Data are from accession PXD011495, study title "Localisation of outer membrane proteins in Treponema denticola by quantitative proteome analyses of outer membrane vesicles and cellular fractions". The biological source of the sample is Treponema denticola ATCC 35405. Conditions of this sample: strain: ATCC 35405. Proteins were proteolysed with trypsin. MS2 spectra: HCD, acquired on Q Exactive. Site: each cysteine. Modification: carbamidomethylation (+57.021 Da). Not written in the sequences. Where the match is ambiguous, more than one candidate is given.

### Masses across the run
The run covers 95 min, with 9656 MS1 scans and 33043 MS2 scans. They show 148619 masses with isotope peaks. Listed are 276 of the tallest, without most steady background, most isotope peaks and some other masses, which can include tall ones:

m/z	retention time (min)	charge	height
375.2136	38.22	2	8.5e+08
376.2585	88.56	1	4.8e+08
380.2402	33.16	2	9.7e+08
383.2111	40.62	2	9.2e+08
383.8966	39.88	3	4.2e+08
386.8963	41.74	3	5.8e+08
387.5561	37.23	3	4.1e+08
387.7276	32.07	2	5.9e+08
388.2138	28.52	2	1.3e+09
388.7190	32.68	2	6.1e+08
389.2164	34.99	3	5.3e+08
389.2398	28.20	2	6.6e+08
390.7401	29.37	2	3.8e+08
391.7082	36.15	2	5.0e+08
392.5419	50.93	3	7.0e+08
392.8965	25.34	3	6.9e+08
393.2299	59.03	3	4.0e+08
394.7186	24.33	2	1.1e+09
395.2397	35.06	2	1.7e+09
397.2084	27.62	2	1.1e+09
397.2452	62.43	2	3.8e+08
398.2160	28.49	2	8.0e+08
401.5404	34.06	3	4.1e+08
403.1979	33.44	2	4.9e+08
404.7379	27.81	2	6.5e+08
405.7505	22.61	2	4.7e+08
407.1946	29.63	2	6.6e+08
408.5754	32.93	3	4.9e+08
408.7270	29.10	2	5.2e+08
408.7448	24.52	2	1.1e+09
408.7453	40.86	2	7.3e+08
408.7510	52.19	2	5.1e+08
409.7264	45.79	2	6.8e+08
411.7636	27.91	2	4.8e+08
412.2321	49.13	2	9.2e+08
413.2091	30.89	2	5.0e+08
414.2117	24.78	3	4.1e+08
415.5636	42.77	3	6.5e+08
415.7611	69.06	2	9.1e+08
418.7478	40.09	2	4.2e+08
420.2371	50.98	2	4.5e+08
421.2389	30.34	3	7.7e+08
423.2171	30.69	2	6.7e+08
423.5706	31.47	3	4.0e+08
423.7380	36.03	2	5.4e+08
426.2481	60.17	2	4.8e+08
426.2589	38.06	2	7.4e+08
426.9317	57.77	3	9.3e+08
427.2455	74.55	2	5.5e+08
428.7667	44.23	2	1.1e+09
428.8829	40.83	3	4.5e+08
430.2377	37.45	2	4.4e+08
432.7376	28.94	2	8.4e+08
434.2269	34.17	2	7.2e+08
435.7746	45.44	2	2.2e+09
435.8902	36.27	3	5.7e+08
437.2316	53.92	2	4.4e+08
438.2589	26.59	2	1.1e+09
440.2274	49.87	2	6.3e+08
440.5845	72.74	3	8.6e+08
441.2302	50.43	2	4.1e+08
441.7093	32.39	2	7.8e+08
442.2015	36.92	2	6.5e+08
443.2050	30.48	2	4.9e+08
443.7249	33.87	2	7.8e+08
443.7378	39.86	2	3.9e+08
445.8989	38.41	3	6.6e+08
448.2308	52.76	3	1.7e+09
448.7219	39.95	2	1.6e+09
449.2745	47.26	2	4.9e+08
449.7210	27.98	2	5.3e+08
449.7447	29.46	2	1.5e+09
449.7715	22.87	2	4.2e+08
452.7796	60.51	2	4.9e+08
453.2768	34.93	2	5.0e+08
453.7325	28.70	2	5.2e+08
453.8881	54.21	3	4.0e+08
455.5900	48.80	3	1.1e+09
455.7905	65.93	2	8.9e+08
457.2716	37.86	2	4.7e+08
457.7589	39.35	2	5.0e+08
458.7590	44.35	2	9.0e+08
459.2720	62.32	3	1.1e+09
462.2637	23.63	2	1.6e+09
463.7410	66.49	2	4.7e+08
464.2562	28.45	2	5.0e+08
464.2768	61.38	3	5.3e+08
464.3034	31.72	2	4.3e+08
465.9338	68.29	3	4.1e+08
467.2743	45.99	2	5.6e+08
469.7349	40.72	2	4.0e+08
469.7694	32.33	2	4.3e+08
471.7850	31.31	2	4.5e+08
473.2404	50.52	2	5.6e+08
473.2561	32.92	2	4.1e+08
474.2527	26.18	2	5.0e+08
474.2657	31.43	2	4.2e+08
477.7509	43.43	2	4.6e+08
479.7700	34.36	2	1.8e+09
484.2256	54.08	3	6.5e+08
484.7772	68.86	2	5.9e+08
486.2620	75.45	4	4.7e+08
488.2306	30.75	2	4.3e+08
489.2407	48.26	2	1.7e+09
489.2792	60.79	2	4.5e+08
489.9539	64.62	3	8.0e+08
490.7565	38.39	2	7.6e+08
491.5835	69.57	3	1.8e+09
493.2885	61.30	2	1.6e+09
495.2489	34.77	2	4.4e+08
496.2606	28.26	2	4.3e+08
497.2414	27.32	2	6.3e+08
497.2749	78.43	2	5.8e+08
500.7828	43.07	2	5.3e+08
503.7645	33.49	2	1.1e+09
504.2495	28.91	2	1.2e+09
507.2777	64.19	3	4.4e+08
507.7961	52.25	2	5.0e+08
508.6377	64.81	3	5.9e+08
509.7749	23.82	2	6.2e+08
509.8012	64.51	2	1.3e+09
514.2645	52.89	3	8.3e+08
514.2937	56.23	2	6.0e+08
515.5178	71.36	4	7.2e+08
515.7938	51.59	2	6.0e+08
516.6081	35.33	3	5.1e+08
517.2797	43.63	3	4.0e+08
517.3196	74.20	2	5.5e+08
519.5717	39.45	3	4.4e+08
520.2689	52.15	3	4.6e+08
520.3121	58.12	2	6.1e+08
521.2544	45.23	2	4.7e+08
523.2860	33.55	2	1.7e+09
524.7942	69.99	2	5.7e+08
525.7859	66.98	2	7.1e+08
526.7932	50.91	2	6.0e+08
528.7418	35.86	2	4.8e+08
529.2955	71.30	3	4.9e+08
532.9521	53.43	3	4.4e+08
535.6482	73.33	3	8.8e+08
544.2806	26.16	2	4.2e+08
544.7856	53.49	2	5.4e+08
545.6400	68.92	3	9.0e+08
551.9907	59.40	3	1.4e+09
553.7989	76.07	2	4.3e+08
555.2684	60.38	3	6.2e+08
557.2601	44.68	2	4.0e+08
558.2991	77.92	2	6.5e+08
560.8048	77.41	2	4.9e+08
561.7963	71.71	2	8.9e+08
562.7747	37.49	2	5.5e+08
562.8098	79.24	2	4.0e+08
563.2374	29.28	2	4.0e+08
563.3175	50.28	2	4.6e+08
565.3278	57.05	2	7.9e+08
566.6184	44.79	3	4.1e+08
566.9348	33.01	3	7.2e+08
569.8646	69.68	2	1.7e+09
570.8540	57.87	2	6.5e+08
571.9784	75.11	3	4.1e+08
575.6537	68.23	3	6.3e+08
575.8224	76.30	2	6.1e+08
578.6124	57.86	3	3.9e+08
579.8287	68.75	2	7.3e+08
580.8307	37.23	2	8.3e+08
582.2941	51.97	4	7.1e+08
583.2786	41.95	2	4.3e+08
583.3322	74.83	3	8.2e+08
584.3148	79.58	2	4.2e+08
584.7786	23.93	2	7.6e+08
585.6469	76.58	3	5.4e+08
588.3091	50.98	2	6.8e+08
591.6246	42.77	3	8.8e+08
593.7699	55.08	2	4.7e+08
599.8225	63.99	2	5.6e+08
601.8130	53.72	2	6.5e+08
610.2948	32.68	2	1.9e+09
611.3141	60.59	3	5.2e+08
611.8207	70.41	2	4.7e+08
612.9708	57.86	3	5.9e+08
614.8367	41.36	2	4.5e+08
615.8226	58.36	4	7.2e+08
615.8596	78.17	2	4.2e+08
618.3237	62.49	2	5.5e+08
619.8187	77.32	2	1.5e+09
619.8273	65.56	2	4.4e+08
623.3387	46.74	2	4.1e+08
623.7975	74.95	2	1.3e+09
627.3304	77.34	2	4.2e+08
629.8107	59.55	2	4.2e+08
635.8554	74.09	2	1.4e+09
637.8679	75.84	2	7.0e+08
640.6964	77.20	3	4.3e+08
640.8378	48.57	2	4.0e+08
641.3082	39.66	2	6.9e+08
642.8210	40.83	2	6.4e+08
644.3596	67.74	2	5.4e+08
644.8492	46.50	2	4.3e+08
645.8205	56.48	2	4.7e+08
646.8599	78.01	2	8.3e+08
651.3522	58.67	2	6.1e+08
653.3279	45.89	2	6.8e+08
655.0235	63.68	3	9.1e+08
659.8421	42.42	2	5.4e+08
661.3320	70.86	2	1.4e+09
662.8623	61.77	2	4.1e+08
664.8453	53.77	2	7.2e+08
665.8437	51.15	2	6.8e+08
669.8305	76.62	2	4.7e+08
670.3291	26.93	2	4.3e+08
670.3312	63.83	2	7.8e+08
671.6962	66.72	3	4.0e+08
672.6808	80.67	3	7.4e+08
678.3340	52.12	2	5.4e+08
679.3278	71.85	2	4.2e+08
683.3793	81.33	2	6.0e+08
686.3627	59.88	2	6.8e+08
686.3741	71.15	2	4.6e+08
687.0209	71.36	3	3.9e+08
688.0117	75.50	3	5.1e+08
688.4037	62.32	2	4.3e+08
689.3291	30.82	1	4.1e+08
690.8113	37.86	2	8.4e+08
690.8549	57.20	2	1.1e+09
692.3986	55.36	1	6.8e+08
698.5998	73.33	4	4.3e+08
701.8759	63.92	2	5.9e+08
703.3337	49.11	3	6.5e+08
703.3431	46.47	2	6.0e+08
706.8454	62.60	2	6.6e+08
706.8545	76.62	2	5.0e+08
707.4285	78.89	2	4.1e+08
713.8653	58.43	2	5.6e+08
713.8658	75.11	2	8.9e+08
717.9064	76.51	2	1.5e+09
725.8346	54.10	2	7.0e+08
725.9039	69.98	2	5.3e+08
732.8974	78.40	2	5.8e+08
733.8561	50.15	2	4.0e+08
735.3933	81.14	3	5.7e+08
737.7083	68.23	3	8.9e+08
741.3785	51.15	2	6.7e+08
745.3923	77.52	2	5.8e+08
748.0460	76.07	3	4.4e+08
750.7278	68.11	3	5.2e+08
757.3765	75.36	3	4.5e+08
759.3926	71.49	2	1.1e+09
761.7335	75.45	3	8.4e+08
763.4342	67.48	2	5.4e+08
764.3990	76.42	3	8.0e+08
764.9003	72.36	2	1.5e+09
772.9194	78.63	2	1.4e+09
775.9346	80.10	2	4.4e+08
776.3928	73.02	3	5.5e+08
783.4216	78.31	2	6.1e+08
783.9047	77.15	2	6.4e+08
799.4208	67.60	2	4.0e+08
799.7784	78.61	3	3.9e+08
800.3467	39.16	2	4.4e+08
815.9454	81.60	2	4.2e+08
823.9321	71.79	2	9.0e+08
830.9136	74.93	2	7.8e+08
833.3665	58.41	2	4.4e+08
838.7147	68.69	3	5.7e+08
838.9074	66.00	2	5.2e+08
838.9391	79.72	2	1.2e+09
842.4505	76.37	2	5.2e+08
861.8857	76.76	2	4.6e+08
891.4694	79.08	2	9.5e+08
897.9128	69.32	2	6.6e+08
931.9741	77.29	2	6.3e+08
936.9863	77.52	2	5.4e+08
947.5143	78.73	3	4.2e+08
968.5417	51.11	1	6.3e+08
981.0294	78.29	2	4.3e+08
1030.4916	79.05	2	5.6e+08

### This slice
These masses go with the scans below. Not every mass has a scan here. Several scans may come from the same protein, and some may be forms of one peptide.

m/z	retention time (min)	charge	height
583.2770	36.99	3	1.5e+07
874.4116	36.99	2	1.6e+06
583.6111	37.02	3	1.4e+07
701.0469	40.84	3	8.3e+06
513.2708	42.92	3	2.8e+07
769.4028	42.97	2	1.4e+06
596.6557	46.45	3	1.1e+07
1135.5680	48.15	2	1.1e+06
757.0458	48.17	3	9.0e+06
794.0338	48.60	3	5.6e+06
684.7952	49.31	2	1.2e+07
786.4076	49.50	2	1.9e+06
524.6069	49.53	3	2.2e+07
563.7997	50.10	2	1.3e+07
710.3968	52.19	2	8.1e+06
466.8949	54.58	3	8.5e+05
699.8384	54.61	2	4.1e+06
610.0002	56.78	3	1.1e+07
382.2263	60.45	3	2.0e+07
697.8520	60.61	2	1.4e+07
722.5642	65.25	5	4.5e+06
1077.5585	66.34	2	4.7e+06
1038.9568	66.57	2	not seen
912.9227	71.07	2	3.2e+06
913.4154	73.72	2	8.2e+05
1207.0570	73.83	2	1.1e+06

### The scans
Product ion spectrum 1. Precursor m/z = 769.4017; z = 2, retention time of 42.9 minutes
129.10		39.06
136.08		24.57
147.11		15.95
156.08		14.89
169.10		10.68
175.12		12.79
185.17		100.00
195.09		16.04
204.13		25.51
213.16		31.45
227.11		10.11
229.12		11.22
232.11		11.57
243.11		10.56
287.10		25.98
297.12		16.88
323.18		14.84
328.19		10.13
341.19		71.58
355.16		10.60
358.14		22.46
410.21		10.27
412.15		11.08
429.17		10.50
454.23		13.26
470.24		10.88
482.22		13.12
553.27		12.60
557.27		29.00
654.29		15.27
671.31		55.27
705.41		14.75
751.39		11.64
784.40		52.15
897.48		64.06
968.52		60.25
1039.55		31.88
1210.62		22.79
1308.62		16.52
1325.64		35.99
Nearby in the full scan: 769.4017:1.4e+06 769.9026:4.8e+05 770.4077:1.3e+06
Suggested sequence: VLDGNAALLNSEHGK - firm, 99%
Source protein: Lipoprotein, putative (TDE_1246, Q73NA9)
Fragment annotation:
* 129.10 = y1-18
* 147.11 = y1
* 185.17 = a2
* 195.09 = internal HG
* 204.13 = y2
* 213.16 = b2
* 229.12 = internal LD
* 243.11 = internal GNA
* 287.10 = internal DGN
* 323.18 = y3-18
* 328.19 = b3
* 341.19 = y3
* 358.14 = internal DGNA
* 470.24 = y4
* 482.22 = b5-17
* 553.27 = b6-17
* 557.27 = y5
* 654.29 = y6-17
* 671.31 = y6
* 784.40 = y7
* 897.48 = y8
* 968.52 = y9
* 1039.55 = y10
* 1210.62 = y12
* 1308.62 = y13-17
* 1325.64 = y13

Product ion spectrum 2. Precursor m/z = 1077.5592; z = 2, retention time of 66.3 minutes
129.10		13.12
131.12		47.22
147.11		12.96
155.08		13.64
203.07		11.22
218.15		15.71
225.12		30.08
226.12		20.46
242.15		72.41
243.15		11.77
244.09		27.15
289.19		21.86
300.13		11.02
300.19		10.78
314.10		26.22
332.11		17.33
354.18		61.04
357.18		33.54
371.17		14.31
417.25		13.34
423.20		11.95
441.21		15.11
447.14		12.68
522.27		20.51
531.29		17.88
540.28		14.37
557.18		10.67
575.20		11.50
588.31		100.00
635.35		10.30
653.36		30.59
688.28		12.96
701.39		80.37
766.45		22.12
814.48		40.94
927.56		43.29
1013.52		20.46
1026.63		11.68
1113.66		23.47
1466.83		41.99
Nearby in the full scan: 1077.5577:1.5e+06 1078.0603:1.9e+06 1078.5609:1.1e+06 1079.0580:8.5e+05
Suggested sequence: LQDSEDPGAQSVLIIGNQAAK - firm, 99%
Source protein: Lipoprotein, putative (TDE_1246, Q73NA9)
Fragment annotation:
* 129.10 = y1-18
* 147.11 = y1
* 155.08 = internal PG
* 203.07 = internal DS
* 218.15 = y2
* 225.12 = b2-17
* 226.12 = internal PGA
* 242.15 = b2
* 244.09 = internal QD
* 289.19 = y3
* 300.13 = internal GNQ
* 300.19 = internal SVL
* 314.10 = internal DSE-18
* 332.11 = internal DSE
* 354.18 = internal PGAQ
* 357.18 = b3
* 371.17 = internal GNQA
* 417.25 = y4
* 441.21 = internal PGAQS
* 447.14 = internal DSED
* 531.29 = y5
* 540.28 = internal PGAQSV
* 588.31 = y6
* 688.28 = b6
* 701.39 = y7
* 814.48 = y8
* 927.56 = y9
* 1026.63 = y10
* 1113.66 = y11
* 1466.83 = y15

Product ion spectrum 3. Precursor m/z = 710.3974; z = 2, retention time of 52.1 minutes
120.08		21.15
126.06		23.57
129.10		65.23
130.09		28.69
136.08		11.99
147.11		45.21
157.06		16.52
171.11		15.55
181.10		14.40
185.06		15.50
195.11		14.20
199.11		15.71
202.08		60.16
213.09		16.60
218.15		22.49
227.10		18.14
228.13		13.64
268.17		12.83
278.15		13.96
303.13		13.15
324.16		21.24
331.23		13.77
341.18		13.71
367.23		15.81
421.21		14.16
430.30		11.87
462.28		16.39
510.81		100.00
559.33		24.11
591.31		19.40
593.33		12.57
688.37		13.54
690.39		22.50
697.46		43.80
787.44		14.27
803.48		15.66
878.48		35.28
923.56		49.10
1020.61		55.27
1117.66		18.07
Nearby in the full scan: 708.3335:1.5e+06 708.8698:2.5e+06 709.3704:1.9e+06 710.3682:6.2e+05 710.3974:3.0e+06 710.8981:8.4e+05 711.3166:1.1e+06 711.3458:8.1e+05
Suggested sequence: SNTPPPEPAVVLAK - firm, 99%
Source protein: Lipoprotein, putative (TDE_1246, Q73NA9)
Fragment annotation:
* 129.10 = y1-18
* 130.09 = y1-17
* 147.11 = y1
* 171.11 = internal AV
* 181.10 = internal TP-18
* 185.06 = b2-17
* 195.11 = internal PP
* 199.11 = internal TP
* 202.08 = b2
* 218.15 = y2
* 227.10 = internal PE
* 268.17 = internal PAV
* 303.13 = b3
* 324.16 = internal PPE
* 331.23 = y3
* 367.23 = internal PAVV
* 421.21 = internal PPPE
* 430.30 = y4
* 462.28 = y9^2
* 510.81 = y10^2
* 559.33 = y11^2
* 591.31 = internal PPEPAV
* 593.33 = internal PEPAVV
* 697.46 = y7
* 923.56 = y9
* 1020.61 = y10
* 1117.66 = y11

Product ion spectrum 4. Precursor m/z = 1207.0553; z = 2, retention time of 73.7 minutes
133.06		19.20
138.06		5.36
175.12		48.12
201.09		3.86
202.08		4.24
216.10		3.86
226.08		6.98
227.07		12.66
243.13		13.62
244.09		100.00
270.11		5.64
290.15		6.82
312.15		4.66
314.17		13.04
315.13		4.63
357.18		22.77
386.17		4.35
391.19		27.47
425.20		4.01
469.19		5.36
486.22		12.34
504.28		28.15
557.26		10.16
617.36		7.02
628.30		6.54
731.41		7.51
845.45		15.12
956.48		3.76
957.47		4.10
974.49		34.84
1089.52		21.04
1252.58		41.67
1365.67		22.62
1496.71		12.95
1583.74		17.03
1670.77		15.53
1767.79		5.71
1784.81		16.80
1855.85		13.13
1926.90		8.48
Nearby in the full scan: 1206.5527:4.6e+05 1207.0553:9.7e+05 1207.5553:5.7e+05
Suggested sequence: DQIEAANSSMIYDENNIITDR as its M+1 isotope - firm, 99%
Source protein: Lipoprotein, putative (TDE_1246, Q73NA9)
Fragment annotation:
* 175.12 = y1
* 201.09 = internal EA
* 202.08 = internal NS
* 216.10 = a2
* 226.08 = b2-18
* 227.07 = b2-17
* 243.13 = internal IE
* 244.09 = b2
* 290.15 = y2
* 314.17 = internal IEA
* 357.18 = b3
* 386.17 = internal EAAN
* 391.19 = y3
* 469.19 = b4-17
* 486.22 = b4
* 504.28 = y4
* 557.26 = b5
* 617.36 = y5
* 628.30 = b6
* 731.41 = y6
* 845.45 = y7
* 956.48 = y8-18
* 957.47 = y8-17
* 974.49 = y8
* 1089.52 = y9
* 1252.58 = y10
* 1365.67 = y11
* 1496.71 = y12
* 1583.74 = y13
* 1670.77 = y14
* 1767.79 = y15-17
* 1784.81 = y15
* 1855.85 = y16
* 1926.90 = y17

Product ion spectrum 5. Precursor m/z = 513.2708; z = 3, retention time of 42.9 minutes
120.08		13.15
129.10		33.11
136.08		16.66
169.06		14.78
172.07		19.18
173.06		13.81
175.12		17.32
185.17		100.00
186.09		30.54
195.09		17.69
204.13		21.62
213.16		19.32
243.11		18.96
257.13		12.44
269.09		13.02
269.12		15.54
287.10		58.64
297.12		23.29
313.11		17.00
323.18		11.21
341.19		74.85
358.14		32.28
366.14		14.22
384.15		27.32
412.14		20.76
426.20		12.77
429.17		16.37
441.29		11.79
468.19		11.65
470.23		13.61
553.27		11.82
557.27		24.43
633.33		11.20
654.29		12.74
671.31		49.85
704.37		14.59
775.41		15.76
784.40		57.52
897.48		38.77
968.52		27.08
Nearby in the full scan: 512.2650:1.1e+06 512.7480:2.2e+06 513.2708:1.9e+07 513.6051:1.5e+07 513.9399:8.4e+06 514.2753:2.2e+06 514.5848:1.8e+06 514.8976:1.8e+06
Same neutral mass as scan 1, at another charge and at about the same time. Shared peaks include that scan's y2, y3, y4, y5, y6, y7, y8 and y9.
Suggested sequence: VLDGNAALLNSEHGK - firm, 99%
Source protein: Lipoprotein, putative (TDE_1246, Q73NA9)
Fragment annotation:
* 129.10 = y1-18
* 172.07 = internal GN
* 173.06 = internal DG
* 185.17 = a2
* 186.09 = internal NA
* 195.09 = internal HG
* 204.13 = y2
* 213.16 = b2
* 243.11 = internal GNA
* 257.13 = internal NAA
* 287.10 = internal DGN
* 323.18 = y3-18
* 341.19 = y3
* 358.14 = internal DGNA
* 468.19 = internal NSEH
* 470.23 = y4
* 557.27 = y5
* 654.29 = y6-17
* 671.31 = y6
* 784.40 = y7
* 897.48 = y8
* 968.52 = y9

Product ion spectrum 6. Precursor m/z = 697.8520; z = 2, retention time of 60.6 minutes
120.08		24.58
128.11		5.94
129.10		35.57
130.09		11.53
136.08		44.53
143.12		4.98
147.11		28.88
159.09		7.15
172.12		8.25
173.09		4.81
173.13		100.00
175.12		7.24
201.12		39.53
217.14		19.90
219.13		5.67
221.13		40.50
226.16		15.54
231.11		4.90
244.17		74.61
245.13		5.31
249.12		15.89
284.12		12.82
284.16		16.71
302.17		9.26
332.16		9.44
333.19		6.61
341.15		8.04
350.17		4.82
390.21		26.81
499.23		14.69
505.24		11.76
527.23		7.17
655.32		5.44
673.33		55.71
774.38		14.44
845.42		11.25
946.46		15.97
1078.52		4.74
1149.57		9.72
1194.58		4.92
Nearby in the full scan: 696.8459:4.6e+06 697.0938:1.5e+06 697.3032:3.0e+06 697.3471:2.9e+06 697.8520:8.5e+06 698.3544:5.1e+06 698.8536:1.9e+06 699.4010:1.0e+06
Suggested sequence: TVTFTATPADGWK - firm, 99%
Source protein: Lipoprotein, putative (TDE_1246, Q73NA9)
Fragment annotation:
* 120.08 = Imm-F
* 129.10 = y1-18
* 130.09 = y1-17
* 147.11 = y1
* 159.09 = Imm-W
* 173.13 = a2
* 201.12 = b2
* 221.13 = internal TF-28
* 231.11 = internal TF-18
* 249.12 = internal TF
* 284.12 = internal PAD
* 284.16 = b3-18
* 302.17 = b3
* 332.16 = internal TFT-18
* 333.19 = y2
* 341.15 = internal PADG
* 350.17 = internal TFT
* 390.21 = y3
* 505.24 = y4
* 527.23 = internal PADGW
* 655.32 = y6-18
* 673.33 = y6
* 774.38 = y7
* 845.42 = y8
* 946.46 = y9
* 1194.58 = y11

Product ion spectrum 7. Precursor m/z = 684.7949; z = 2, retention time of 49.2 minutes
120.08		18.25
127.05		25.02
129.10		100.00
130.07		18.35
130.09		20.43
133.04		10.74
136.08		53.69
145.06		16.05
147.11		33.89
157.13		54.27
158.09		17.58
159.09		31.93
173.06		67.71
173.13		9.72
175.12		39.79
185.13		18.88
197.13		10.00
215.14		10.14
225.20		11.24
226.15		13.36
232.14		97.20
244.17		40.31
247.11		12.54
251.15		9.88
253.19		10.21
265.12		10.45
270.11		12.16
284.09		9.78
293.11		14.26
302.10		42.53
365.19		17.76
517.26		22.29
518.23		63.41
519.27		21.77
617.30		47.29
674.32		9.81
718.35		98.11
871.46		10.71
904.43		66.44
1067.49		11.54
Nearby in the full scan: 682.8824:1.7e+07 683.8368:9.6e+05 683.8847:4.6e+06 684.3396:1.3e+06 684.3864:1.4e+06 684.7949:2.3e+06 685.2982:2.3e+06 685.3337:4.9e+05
Suggested sequence: GDEYWTVGNDGR - firm, 99%
Source protein: Lipoprotein, putative (TDE_1246, Q73NA9)
Fragment annotation:
* 136.08 = Imm-Y
* 145.06 = a2
* 158.09 = y1-17
* 159.09 = Imm-W
* 173.06 = b2
* 175.12 = y1
* 232.14 = y2
* 265.12 = internal EY-28
* 284.09 = b3-18
* 293.11 = internal EY
* 302.10 = b3
* 518.23 = y5
* 617.30 = y6
* 718.35 = y7
* 904.43 = y8
* 1067.49 = y9

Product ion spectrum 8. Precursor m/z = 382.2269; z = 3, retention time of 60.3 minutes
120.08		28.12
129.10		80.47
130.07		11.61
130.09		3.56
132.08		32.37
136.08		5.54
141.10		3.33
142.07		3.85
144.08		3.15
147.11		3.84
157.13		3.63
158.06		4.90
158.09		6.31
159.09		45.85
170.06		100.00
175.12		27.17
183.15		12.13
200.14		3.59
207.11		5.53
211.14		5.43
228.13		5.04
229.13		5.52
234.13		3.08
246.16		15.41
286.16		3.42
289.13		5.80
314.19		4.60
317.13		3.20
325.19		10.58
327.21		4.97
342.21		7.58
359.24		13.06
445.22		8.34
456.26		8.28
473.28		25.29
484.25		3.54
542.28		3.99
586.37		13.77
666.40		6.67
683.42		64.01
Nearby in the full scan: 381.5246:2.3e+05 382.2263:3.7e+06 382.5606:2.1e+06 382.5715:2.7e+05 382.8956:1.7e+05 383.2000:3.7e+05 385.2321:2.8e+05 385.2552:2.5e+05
Suggested sequence: WFKPLNLAR - firm, 99%
Source protein: Lipoprotein, putative (TDE_1246, Q73NA9)
Fragment annotation:
* 120.08 = Imm-F
* 158.09 = y1-17
* 159.09 = Imm-W
* 175.12 = y1
* 183.15 = internal PL-28
* 200.14 = internal LN-28
* 211.14 = internal PL
* 228.13 = internal LN
* 229.13 = y2-17
* 246.16 = y2
* 325.19 = internal PLN
* 342.21 = y6^2
* 359.24 = y3
* 445.22 = b3-17
* 456.26 = y4-17
* 473.28 = y4
* 542.28 = b4-17
* 586.37 = y5
* 666.40 = y6-17
* 683.42 = y6

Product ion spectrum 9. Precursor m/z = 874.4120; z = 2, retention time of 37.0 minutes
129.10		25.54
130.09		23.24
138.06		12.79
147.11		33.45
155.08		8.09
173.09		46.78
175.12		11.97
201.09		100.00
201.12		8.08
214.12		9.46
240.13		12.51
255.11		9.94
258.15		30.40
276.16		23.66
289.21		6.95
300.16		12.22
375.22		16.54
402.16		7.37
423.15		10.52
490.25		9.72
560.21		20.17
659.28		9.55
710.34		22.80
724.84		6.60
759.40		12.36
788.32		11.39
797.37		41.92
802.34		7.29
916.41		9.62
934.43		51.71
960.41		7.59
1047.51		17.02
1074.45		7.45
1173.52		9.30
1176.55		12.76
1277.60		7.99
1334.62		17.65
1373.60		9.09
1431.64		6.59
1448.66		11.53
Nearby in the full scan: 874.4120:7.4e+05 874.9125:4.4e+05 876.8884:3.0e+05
Suggested sequence: AEVNGTEIHSGYDVEK - firm, 99%
Source protein: Lipoprotein, putative (TDE_1246, Q73NA9)
Fragment annotation:
* 129.10 = y1-18
* 130.09 = y1-17
* 147.11 = y1
* 173.09 = a2
* 201.09 = b2
* 214.12 = internal VN
* 258.15 = y2-18
* 276.16 = y2
* 300.16 = b3
* 375.22 = y3
* 402.16 = internal NGTE
* 423.15 = internal SGYD
* 490.25 = y4
* 710.34 = y6
* 724.84 = y13^2
* 797.37 = y7
* 916.41 = y8-18
* 934.43 = y8
* 1047.51 = y9
* 1176.55 = y10
* 1277.60 = y11
* 1334.62 = y12
* 1373.60 = b13
* 1431.64 = y13-17
* 1448.66 = y13

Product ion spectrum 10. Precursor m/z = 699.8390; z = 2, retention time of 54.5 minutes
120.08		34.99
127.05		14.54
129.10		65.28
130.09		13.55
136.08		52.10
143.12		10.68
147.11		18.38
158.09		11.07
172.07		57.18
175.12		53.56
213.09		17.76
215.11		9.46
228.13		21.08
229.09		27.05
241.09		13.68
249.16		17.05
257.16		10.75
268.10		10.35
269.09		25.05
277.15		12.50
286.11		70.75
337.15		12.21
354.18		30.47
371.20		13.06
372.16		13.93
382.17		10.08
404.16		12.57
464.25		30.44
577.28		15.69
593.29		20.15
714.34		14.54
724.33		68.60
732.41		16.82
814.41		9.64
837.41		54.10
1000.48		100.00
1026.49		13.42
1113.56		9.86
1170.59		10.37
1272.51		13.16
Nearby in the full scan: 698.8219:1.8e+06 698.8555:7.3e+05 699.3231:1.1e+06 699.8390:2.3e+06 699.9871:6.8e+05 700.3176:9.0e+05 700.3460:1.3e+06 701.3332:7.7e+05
Suggested sequence: NGGGIYIMETSTR - firm, 99%
Source protein: Lipoprotein, putative (TDE_1246, Q73NA9)
Fragment annotation:
* 136.08 = Imm-Y
* 158.09 = y1-17
* 172.07 = b2
* 175.12 = y1
* 228.13 = internal GGI
* 229.09 = b3
* 249.16 = internal IY-28
* 268.10 = b4-18
* 269.09 = b4-17
* 277.15 = internal IY
* 286.11 = b4
* 382.17 = b5-17
* 464.25 = y4
* 577.28 = y10-17^2
* 593.29 = y5
* 724.33 = y6
* 837.41 = y7
* 1000.48 = y8
* 1113.56 = y9
* 1170.59 = y10

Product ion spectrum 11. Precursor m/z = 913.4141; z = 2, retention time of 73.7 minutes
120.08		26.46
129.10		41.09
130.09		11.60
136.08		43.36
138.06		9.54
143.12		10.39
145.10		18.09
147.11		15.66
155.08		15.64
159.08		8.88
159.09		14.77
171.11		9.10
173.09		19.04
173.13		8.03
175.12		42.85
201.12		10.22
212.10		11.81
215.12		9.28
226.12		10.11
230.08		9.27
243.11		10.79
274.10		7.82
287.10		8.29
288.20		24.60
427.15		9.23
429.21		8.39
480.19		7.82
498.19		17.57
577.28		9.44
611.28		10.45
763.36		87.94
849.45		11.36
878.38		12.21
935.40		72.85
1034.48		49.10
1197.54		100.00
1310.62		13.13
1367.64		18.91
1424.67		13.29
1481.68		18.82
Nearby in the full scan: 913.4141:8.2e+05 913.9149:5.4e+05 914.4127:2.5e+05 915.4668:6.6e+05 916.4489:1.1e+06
Suggested sequence: ATGN[Deamidated]GGGIYVGDWCELR - firm, 98%
Source protein: Lipoprotein, putative (TDE_1246, Q73NA9)
Fragment annotation:
* 136.08 = Imm-Y
* 143.12 = internal GI-28
* 145.10 = a2
* 155.08 = b2-18
* 159.08 = internal TG
* 159.09 = Imm-W
* 171.11 = internal GI
* 173.09 = b2
* 175.12 = y1
* 212.10 = b3-18
* 230.08 = internal GN[Deamidated]G
* 274.10 = internal TGN[Deamidated]
* 287.10 = internal GN[Deamidated]GG
* 288.20 = y2
* 498.19 = b7-18
* 577.28 = y4
* 611.28 = b8-18
* 763.36 = y5
* 878.38 = y6
* 935.40 = y7
* 1034.48 = y8
* 1197.54 = y9
* 1310.62 = y10
* 1367.64 = y11
* 1424.67 = y12
* 1481.68 = y13

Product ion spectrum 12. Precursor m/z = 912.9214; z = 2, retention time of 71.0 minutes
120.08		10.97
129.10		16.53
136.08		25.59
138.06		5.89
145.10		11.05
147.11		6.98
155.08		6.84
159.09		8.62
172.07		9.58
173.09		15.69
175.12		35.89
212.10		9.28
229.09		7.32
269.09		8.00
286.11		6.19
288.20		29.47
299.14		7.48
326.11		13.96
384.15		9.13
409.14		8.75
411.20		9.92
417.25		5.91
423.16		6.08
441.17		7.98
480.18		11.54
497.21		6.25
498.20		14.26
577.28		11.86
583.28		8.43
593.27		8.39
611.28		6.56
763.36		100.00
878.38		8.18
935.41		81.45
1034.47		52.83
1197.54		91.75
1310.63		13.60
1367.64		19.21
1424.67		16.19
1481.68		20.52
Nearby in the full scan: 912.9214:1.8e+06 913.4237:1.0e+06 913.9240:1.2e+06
Against scan 11, the neutral mass is about 0.99 Da lighter. The peaks in common include that scan's y6, y7, y8, y9, y10, y11, y12 and y13.
Suggested sequence: ATGNGGGIYVGDWCELR - firm, 99%
Source protein: Lipoprotein, putative (TDE_1246, Q73NA9)
Fragment annotation:
* 136.08 = Imm-Y
* 145.10 = a2
* 155.08 = b2-18
* 159.09 = Imm-W
* 172.07 = internal GN
* 173.09 = b2
* 175.12 = y1
* 212.10 = b3-18
* 229.09 = internal GNG
* 286.11 = internal GNGG
* 288.20 = y2
* 384.15 = b5-17
* 417.25 = y3
* 441.17 = b6-17
* 497.21 = b7-18
* 498.20 = b7-17
* 577.28 = y4
* 611.28 = b8-17
* 763.36 = y5
* 878.38 = y6
* 935.41 = y7
* 1034.47 = y8
* 1197.54 = y9
* 1310.63 = y10
* 1367.64 = y11
* 1424.67 = y12
* 1481.68 = y13

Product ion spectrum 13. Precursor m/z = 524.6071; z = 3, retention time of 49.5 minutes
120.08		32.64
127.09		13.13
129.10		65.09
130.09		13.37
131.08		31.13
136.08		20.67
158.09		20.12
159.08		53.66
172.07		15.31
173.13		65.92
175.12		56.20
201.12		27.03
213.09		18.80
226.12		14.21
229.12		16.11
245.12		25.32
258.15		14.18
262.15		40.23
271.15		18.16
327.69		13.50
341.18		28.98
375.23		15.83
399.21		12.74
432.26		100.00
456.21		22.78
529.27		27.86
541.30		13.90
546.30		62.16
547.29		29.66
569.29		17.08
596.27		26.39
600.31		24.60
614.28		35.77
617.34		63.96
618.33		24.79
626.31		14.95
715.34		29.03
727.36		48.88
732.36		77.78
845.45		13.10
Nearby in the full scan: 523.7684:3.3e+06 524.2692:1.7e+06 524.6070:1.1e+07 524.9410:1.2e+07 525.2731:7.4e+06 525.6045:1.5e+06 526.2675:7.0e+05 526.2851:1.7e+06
Suggested sequence: TGPDKDILDANGLSR - firm, 99%
Source protein: Lipoprotein, putative (TDE_1246, Q73NA9)
Fragment annotation:
* 131.08 = a2
* 158.09 = y1-17
* 159.08 = b2
* 172.07 = internal NG
* 173.13 = internal LS-28
* 175.12 = y1
* 201.12 = internal LS
* 213.09 = internal PD
* 229.12 = internal DI
* 245.12 = y2-17
* 258.15 = internal GLS
* 262.15 = y2
* 341.18 = internal PDK
* 375.23 = y3
* 432.26 = y4
* 456.21 = internal PDKD
* 529.27 = y5-17
* 546.30 = y5
* 569.29 = internal PDKDI
* 596.27 = b6-18
* 600.31 = y6-17
* 614.28 = b6
* 617.34 = y6
* 715.34 = y7-17
* 727.36 = b7
* 732.36 = y7
* 845.45 = y8

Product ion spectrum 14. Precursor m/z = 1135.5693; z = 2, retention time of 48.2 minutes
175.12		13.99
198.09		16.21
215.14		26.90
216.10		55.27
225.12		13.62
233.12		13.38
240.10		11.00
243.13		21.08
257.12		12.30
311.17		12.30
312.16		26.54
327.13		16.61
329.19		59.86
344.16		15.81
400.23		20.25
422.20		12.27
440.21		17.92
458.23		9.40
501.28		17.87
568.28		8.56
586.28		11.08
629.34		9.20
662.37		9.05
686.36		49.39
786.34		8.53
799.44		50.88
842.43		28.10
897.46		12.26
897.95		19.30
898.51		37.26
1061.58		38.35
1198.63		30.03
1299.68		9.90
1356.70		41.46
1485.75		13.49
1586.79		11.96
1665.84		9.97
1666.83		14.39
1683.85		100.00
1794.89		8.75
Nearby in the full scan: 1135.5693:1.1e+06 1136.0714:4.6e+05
Suggested sequence: ELSQQPTEGTHYVLGQTAPGR as its M+1 isotope - firm, 99%
Source protein: Lipoprotein, putative (TDE_1246, Q73NA9)
Fragment annotation:
* 175.12 = y1
* 198.09 = internal SQ-18
* 215.14 = a2
* 216.10 = internal SQ
* 225.12 = b2-18
* 243.13 = b2
* 257.12 = internal QQ
* 312.16 = y3-17
* 329.19 = y3
* 344.16 = internal SQQ
* 400.23 = y4
* 440.21 = b4-18
* 458.23 = b4
* 501.28 = y5
* 568.28 = b5-18
* 586.28 = b5
* 629.34 = y6
* 686.36 = y7
* 799.44 = y8
* 842.43 = y16^2
* 897.46 = y17-18^2
* 897.95 = y17-17^2
* 898.51 = y9
* 1061.58 = y10
* 1198.63 = y11
* 1299.68 = y12
* 1356.70 = y13
* 1485.75 = y14
* 1586.79 = y15
* 1665.84 = y16-18
* 1666.83 = y16-17
* 1683.85 = y16
* 1794.89 = y17-17

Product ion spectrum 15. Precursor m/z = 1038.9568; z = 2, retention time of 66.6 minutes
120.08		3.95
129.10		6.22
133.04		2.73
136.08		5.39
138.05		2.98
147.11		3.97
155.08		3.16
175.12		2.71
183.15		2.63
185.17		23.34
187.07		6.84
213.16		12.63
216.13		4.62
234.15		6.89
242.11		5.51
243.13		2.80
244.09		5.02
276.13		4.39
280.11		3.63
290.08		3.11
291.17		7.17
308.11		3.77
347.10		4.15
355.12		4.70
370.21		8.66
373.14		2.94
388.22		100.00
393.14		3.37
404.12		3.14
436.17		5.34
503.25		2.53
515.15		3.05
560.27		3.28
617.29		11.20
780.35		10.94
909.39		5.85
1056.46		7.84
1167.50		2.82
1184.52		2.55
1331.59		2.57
Suggested sequence: VLEGGECFQFEYGGDPGSK as its M+1 isotope - firm, 99%
Source protein: Lipoprotein, putative (TDE_1246, Q73NA9)
Fragment annotation:
* 120.08 = Imm-F
* 129.10 = y1-18
* 133.04 = Imm-C(cam)
* 136.08 = Imm-Y
* 147.11 = y1
* 155.08 = internal PG
* 185.17 = a2
* 187.07 = internal EG
* 213.16 = b2
* 216.13 = y2-18
* 234.15 = y2
* 242.11 = internal PGS
* 243.13 = internal LE
* 244.09 = internal EGG
* 276.13 = internal FQ
* 280.11 = internal CF-28
* 290.08 = internal EC
* 291.17 = y3
* 308.11 = internal CF
* 347.10 = internal GEC
* 370.21 = y4-18
* 373.14 = internal EGGE
* 388.22 = y4
* 393.14 = internal YGGD
* 404.12 = internal GGEC
* 436.17 = internal CFQ
* 503.25 = y5
* 560.27 = y6
* 617.29 = y7
* 780.35 = y8
* 909.39 = y9
* 1056.46 = y10
* 1184.52 = y11
* 1331.59 = y12

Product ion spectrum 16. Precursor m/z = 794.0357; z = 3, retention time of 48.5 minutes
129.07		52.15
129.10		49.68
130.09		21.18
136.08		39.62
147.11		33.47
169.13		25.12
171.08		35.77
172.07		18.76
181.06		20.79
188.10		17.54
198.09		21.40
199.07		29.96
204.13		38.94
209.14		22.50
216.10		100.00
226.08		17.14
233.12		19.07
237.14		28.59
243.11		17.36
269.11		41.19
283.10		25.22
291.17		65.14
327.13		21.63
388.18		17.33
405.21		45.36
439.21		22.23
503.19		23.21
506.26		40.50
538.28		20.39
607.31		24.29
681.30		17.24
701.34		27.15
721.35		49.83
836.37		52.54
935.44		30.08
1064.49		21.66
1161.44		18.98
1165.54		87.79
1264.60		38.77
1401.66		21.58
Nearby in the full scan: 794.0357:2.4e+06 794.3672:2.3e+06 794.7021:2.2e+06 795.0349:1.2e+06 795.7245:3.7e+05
Suggested sequence: TNQGNYGIMHVTEVDNTTNSGK - firm, 99%
Source protein: Lipoprotein, putative (TDE_1246, Q73NA9)
Fragment annotation:
* 129.10 = y1-18
* 130.09 = y1-17
* 136.08 = Imm-Y
* 147.11 = y1
* 172.07 = internal GN
* 188.10 = a2
* 198.09 = b2-18
* 199.07 = b2-17
* 204.13 = y2
* 209.14 = internal HV-28
* 216.10 = b2
* 237.14 = internal HV
* 243.11 = internal NQ
* 269.11 = internal MH
* 291.17 = y3
* 327.13 = b3-17
* 388.18 = y4-17
* 405.21 = y4
* 439.21 = internal GIMH
* 506.26 = y5
* 607.31 = y6
* 701.34 = y13^2
* 721.35 = y7
* 836.37 = y8
* 935.44 = y9
* 1064.49 = y10
* 1165.54 = y11
* 1264.60 = y12
* 1401.66 = y13

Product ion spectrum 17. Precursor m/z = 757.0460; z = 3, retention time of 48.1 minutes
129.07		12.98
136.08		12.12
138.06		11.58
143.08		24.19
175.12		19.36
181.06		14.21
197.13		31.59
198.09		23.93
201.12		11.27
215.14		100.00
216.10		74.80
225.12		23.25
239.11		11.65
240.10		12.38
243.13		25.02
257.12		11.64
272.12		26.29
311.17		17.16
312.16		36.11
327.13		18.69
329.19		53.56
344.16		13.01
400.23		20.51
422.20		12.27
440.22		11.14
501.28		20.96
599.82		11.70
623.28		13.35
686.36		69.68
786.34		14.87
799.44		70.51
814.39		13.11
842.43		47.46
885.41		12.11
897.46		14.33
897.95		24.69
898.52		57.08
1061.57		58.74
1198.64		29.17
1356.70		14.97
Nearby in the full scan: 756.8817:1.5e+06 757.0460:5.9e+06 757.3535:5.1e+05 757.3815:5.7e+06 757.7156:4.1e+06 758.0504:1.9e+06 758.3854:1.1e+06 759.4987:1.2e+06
Suggested sequence: ELSQQPTEGTHYVLGQTAPGR - firm, 99%
Source protein: Lipoprotein, putative (TDE_1246, Q73NA9)
Fragment annotation:
* 136.08 = Imm-Y
* 175.12 = y1
* 198.09 = internal SQ-18
* 201.12 = internal LS
* 215.14 = a2
* 216.10 = internal SQ
* 225.12 = b2-18
* 239.11 = internal TH
* 243.13 = b2
* 257.12 = internal QQ
* 329.19 = y3
* 344.16 = internal SQQ
* 400.23 = y4
* 440.22 = b4-18
* 501.28 = y5
* 599.82 = y11^2
* 623.28 = internal PTEGTH
* 686.36 = y7
* 799.44 = y8
* 842.43 = y16^2
* 897.95 = y17-17^2
* 898.52 = y9
* 1061.57 = y10
* 1198.64 = y11
* 1356.70 = y13

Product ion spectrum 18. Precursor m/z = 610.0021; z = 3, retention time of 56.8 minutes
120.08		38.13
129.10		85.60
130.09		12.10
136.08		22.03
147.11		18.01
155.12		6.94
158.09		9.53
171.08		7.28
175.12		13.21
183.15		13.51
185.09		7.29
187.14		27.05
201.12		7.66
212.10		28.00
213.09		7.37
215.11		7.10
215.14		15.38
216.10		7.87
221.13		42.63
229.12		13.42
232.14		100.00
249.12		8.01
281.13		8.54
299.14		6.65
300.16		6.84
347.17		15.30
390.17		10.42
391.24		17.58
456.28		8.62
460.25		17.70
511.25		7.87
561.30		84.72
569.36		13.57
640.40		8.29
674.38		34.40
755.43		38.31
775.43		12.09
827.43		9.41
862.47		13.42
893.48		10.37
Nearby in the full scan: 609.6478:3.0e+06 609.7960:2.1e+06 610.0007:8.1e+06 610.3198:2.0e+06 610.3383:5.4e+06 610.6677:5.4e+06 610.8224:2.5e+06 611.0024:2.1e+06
Suggested sequence: KVVEIADPNSTITIDGR - firm, 99%
Source protein: Lipoprotein, putative (TDE_1246, Q73NA9)
Fragment annotation:
* 155.12 = b3-18^2
* 158.09 = y1-17
* 175.12 = y1
* 185.09 = internal DP-28
* 187.14 = internal TI-28
* 201.12 = internal VE-28
* 212.10 = internal PN
* 213.09 = internal DP
* 215.11 = y2-17
* 215.14 = internal TI
* 229.12 = internal VE
* 232.14 = y2
* 281.13 = internal PNS-18
* 299.14 = internal PNS
* 300.16 = internal IAD
* 347.17 = y3
* 456.28 = b4
* 460.25 = y4
* 561.30 = y5
* 569.36 = b5
* 640.40 = b6
* 674.38 = y6
* 755.43 = b7
* 775.43 = y7
* 827.43 = b16^2
* 862.47 = y8

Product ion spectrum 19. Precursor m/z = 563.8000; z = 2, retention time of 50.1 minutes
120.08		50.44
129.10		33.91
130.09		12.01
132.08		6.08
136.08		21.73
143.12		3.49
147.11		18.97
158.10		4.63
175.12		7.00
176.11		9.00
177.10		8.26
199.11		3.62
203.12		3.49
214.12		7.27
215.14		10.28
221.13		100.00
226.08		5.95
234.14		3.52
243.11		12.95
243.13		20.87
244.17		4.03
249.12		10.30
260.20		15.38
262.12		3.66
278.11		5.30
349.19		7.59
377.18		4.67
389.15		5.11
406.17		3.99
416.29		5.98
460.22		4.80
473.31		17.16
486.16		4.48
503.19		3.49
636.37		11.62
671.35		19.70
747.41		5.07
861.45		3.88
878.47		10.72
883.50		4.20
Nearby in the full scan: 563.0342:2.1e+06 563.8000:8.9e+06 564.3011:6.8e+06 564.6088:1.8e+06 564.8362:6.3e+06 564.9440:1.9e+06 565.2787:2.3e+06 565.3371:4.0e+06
Suggested sequence: TFNQYGGVLK - firm, 99%
Source protein: Lipoprotein, putative (TDE_1246, Q73NA9)
Fragment annotation:
* 120.08 = Imm-F
* 129.10 = y1-18
* 130.09 = y1-17
* 136.08 = Imm-Y
* 147.11 = y1
* 214.12 = internal GGV
* 221.13 = a2
* 243.11 = internal NQ
* 249.12 = b2
* 260.20 = y2
* 262.12 = internal FN
* 278.11 = internal YGG
* 377.18 = internal YGGV
* 406.17 = internal NQY
* 416.29 = y4
* 473.31 = y5
* 636.37 = y6
* 747.41 = y7-17
* 861.45 = y8-17
* 878.47 = y8

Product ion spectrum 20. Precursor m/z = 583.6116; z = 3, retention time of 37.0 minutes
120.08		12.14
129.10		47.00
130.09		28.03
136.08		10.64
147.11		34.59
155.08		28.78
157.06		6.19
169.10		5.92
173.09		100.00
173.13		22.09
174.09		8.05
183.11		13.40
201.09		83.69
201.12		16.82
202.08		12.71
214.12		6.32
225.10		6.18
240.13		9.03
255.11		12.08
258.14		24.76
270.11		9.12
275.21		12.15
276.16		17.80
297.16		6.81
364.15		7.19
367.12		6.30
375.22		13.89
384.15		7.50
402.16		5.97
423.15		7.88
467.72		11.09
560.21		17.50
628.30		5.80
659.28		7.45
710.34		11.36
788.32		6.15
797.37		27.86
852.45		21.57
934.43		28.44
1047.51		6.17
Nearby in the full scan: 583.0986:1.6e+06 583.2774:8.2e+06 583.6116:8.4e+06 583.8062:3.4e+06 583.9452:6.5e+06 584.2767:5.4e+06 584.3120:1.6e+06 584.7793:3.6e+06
Suggested sequence: AEVNGTEIHSGYDVEK as its M+1 isotope - firm, 98%
Source protein: Lipoprotein, putative (TDE_1246, Q73NA9)
Fragment annotation:
* 129.10 = y1-18
* 130.09 = y1-17
* 136.08 = Imm-Y
* 147.11 = y1
* 173.09 = a2
* 201.09 = b2
* 214.12 = internal VN
* 225.10 = internal HS
* 258.14 = y2-18
* 276.16 = y2
* 375.22 = y3
* 402.16 = internal NGTE
* 423.15 = internal SGYD
* 467.72 = y8^2
* 710.34 = y6
* 797.37 = y7
* 934.43 = y8
* 1047.51 = y9

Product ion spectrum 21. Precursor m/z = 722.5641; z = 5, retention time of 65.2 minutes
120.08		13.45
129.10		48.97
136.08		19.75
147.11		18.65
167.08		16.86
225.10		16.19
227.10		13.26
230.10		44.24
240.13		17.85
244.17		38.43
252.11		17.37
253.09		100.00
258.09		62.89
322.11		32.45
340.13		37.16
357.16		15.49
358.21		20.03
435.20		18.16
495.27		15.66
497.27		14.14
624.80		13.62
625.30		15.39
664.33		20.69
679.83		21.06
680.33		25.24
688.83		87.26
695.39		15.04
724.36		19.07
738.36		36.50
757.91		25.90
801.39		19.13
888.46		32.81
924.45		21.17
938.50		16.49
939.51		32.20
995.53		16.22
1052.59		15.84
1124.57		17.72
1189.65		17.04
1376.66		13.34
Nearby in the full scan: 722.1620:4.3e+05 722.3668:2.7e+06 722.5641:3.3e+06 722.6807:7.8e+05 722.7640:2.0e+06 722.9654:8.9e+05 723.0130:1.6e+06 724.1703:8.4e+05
Suggested sequence: DHSIGAVARPDEAGVPCVSSSPEVHIMLTVHNPK as its M+2 isotope - good, 90%
Source protein: Lipoprotein, putative (TDE_1246, Q73NA9)
Fragment annotation:
* 129.10 = y1-18
* 147.11 = y1
* 225.10 = a2
* 227.10 = internal PE
* 230.10 = internal PC-28
* 244.17 = y2
* 252.11 = internal HN
* 253.09 = b2
* 258.09 = internal PC
* 322.11 = b3-18
* 340.13 = b3
* 357.16 = internal VPC
* 358.21 = y3
* 435.20 = b4-18
* 495.27 = y4
* 624.80 = b12^2
* 625.30 = b12^2 iso1
* 679.83 = b14-18^2
* 680.33 = b7
* 688.83 = b14^2
* 695.39 = y6
* 738.36 = b15^2
* 757.91 = y13^2
* 888.46 = y16^2
* 939.51 = y8
* 1052.59 = y9
* 1189.65 = y10
* 1376.66 = b14

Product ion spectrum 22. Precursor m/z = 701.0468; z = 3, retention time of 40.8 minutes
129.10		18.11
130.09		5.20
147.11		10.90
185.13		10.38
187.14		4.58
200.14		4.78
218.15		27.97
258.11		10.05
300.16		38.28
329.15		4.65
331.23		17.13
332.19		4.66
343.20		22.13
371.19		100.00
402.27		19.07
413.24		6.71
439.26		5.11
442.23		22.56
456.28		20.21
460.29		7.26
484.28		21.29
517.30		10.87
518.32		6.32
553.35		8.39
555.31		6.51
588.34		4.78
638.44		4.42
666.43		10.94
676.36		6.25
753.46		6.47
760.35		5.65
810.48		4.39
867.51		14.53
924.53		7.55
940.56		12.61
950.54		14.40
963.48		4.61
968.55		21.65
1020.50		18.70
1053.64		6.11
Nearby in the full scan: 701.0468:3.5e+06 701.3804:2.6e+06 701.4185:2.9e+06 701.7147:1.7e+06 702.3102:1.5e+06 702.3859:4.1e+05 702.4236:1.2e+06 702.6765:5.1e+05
Suggested sequence: RPVVTISGGTIGGTETDKANK - firm, 98%
Source protein: Lipoprotein, putative (TDE_1246, Q73NA9)
Fragment annotation:
* 129.10 = y1-18
* 130.09 = y1-17
* 147.11 = y1
* 332.19 = y3
* 460.29 = y4
* 553.35 = b5
* 638.44 = a6
* 666.43 = b6
* 676.36 = y6
* 753.46 = b7
* 810.48 = b8
* 867.51 = b9
* 940.56 = a10
* 950.54 = b10-18
* 963.48 = y9
* 968.55 = b10
* 1020.50 = y10

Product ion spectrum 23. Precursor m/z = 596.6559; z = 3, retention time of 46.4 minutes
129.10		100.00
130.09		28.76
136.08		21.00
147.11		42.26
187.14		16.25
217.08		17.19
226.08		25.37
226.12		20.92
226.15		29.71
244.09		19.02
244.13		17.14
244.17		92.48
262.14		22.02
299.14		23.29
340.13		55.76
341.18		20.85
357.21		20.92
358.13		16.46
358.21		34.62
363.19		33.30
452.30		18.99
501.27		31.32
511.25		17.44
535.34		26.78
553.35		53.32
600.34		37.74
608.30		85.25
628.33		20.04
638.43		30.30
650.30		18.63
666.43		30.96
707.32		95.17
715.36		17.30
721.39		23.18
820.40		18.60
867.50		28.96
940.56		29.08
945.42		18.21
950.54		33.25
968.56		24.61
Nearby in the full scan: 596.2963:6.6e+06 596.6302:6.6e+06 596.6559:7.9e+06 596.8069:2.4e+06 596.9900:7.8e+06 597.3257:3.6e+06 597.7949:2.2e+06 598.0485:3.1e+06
Relative to scan 22, the neutral mass is about 313.17 Da lighter. Shared peaks include that scan's b5, b6, b9, b10 and y1. Shifted by that mass: scan 22's y6 to 363.19 (y3 here), y9 to 650.30 (y6 here), y10 to 707.32 (y7 here).
Suggested sequence: RPVVTISGGTIGGTETDK - firm, 99%
Source protein: Lipoprotein, putative (TDE_1246, Q73NA9)
Fragment annotation:
* 129.10 = y1-18
* 130.09 = y1-17
* 147.11 = y1
* 244.13 = y2-18
* 262.14 = y2
* 363.19 = y3
* 452.30 = b4
* 535.34 = b5-18
* 553.35 = b5
* 638.43 = a6
* 650.30 = y6
* 666.43 = b6
* 707.32 = y7
* 820.40 = y8
* 867.50 = b9
* 940.56 = a10
* 950.54 = b10-18
* 968.56 = b10

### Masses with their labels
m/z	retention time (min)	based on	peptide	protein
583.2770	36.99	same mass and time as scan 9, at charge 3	AEVNGTEIHSGYDVEK	Lipoprotein, putative (Q73NA9)
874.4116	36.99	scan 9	AEVNGTEIHSGYDVEK	Lipoprotein, putative (Q73NA9)
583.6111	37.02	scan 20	AEVNGTEIHSGYDVEK as its M+1 isotope	Lipoprotein, putative (Q73NA9)
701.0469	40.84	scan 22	RPVVTISGGTIGGTETDKANK	Lipoprotein, putative (Q73NA9)
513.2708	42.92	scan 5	VLDGNAALLNSEHGK	Lipoprotein, putative (Q73NA9)
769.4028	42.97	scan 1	VLDGNAALLNSEHGK	Lipoprotein, putative (Q73NA9)
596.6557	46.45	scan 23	RPVVTISGGTIGGTETDK	Lipoprotein, putative (Q73NA9)
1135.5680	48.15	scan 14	ELSQQPTEGTHYVLGQTAPGR as its M+1 isotope	Lipoprotein, putative (Q73NA9)
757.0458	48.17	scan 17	ELSQQPTEGTHYVLGQTAPGR	Lipoprotein, putative (Q73NA9)
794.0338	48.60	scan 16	TNQGNYGIMHVTEVDNTTNSGK	Lipoprotein, putative (Q73NA9)
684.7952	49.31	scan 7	GDEYWTVGNDGR	Lipoprotein, putative (Q73NA9)
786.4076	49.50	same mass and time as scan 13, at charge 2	TGPDKDILDANGLSR	Lipoprotein, putative (Q73NA9)
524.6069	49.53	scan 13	TGPDKDILDANGLSR	Lipoprotein, putative (Q73NA9)
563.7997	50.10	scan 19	TFNQYGGVLK	Lipoprotein, putative (Q73NA9)
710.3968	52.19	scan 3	SNTPPPEPAVVLAK	Lipoprotein, putative (Q73NA9)
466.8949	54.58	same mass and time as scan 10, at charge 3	NGGGIYIMETSTR	Lipoprotein, putative (Q73NA9)
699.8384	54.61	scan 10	NGGGIYIMETSTR	Lipoprotein, putative (Q73NA9)
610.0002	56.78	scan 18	KVVEIADPNSTITIDGR	Lipoprotein, putative (Q73NA9)
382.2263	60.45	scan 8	WFKPLNLAR	Lipoprotein, putative (Q73NA9)
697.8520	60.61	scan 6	TVTFTATPADGWK	Lipoprotein, putative (Q73NA9)
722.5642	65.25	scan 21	DHSIGAVARPDEAGVPCVSSSPEVHIMLTVHNPK as its M+2 isotope	Lipoprotein, putative (Q73NA9)
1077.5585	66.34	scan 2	LQDSEDPGAQSVLIIGNQAAK	Lipoprotein, putative (Q73NA9)
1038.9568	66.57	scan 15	VLEGGECFQFEYGGDPGSK as its M+1 isotope	Lipoprotein, putative (Q73NA9)
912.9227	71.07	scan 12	ATGNGGGIYVGDWCELR	Lipoprotein, putative (Q73NA9)
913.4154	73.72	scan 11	ATGN[Deamidated]GGGIYVGDWCELR	Lipoprotein, putative (Q73NA9)
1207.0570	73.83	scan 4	DQIEAANSSMIYDENNIITDR as its M+1 isotope	Lipoprotein, putative (Q73NA9)

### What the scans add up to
- Scans 1, 2, 3, 4, 5, 6, 7, 8, 9, 10, 11, 12, 13, 14, 15, 16, 17, 18, 19, 20, 21, 22 and 23: 19 peptides of Lipoprotein, putative (TDE_1246, Q73NA9). These scans cover residues 46-79, 99-119, 163-176, 323-338, 341-353, 405-421, 444-458, 540-611, 672-686, 693-704, 719-739, 751-772, 781-790, 796-814 and 828-836 of its 842 residues.